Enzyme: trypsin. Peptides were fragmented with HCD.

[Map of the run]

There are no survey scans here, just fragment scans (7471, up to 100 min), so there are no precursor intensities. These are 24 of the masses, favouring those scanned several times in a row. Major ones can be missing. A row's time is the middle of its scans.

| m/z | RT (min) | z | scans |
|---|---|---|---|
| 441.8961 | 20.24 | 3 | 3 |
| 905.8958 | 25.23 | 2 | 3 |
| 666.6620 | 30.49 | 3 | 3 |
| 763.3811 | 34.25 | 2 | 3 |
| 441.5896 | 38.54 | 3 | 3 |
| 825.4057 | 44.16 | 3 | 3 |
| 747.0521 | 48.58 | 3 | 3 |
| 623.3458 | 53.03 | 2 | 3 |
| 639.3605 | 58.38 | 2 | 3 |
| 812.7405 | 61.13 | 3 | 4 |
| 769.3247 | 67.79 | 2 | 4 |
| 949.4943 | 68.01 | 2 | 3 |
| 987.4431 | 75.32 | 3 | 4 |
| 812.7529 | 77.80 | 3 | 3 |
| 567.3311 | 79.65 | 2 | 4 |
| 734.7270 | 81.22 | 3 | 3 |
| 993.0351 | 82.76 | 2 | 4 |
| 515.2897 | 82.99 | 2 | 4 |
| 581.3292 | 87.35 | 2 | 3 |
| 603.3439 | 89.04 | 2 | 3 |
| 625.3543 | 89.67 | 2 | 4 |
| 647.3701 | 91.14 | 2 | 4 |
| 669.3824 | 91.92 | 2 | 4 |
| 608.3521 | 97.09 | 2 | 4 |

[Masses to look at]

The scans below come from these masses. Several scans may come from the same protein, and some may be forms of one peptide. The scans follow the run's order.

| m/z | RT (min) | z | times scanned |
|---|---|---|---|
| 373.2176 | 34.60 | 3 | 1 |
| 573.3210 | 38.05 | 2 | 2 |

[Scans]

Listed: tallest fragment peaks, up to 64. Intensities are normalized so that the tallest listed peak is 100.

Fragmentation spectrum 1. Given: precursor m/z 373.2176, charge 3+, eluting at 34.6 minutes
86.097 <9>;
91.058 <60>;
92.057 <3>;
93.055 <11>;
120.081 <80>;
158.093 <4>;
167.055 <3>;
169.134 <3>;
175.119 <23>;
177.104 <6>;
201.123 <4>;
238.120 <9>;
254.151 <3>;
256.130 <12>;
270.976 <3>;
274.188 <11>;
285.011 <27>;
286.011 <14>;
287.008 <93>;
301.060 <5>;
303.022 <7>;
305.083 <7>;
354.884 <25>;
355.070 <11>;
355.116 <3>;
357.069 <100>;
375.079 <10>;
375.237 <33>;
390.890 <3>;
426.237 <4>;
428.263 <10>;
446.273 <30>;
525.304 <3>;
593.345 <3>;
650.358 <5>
Annotated peaks: Imm-L/I 86.097; Imm-F 120.081; y1-NH3 158.093; a2 169.134; y1 175.119; int(PGT-H2O) 238.120; b3 254.151; int(PGT) 256.130; y2 274.188; y3 375.237; int(PGTIG) 426.237; y4-H2O 428.263; y4 446.273; b6 525.304; y5 593.345; y6 650.358
Possible peptides:
- VPGTIGFATVR: confident

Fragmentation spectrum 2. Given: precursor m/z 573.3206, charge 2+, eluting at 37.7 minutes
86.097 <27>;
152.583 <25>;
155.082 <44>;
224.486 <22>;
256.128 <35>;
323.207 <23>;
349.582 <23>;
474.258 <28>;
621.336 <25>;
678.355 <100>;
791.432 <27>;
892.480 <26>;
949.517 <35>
Against scan 1, the neutral mass is about 28.00 Da heavier. Shifted by that mass: scan 1's y4 to 474.258, y5 to 621.336, y6 to 678.355.
Annotated peaks: Imm-L/I 86.097; int(PG) 155.082; int(PGT) 256.128; y4 474.258; y5 621.336; y6 678.355; y7 791.432; y8 892.480; y9 949.517
Possible peptides:
- VPGTIGFAT(fo)VR: probable

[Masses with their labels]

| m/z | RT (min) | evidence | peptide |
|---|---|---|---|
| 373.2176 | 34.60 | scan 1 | VPGTIGFATVR |
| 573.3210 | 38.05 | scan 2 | VPGTIGFAT(fo)VR |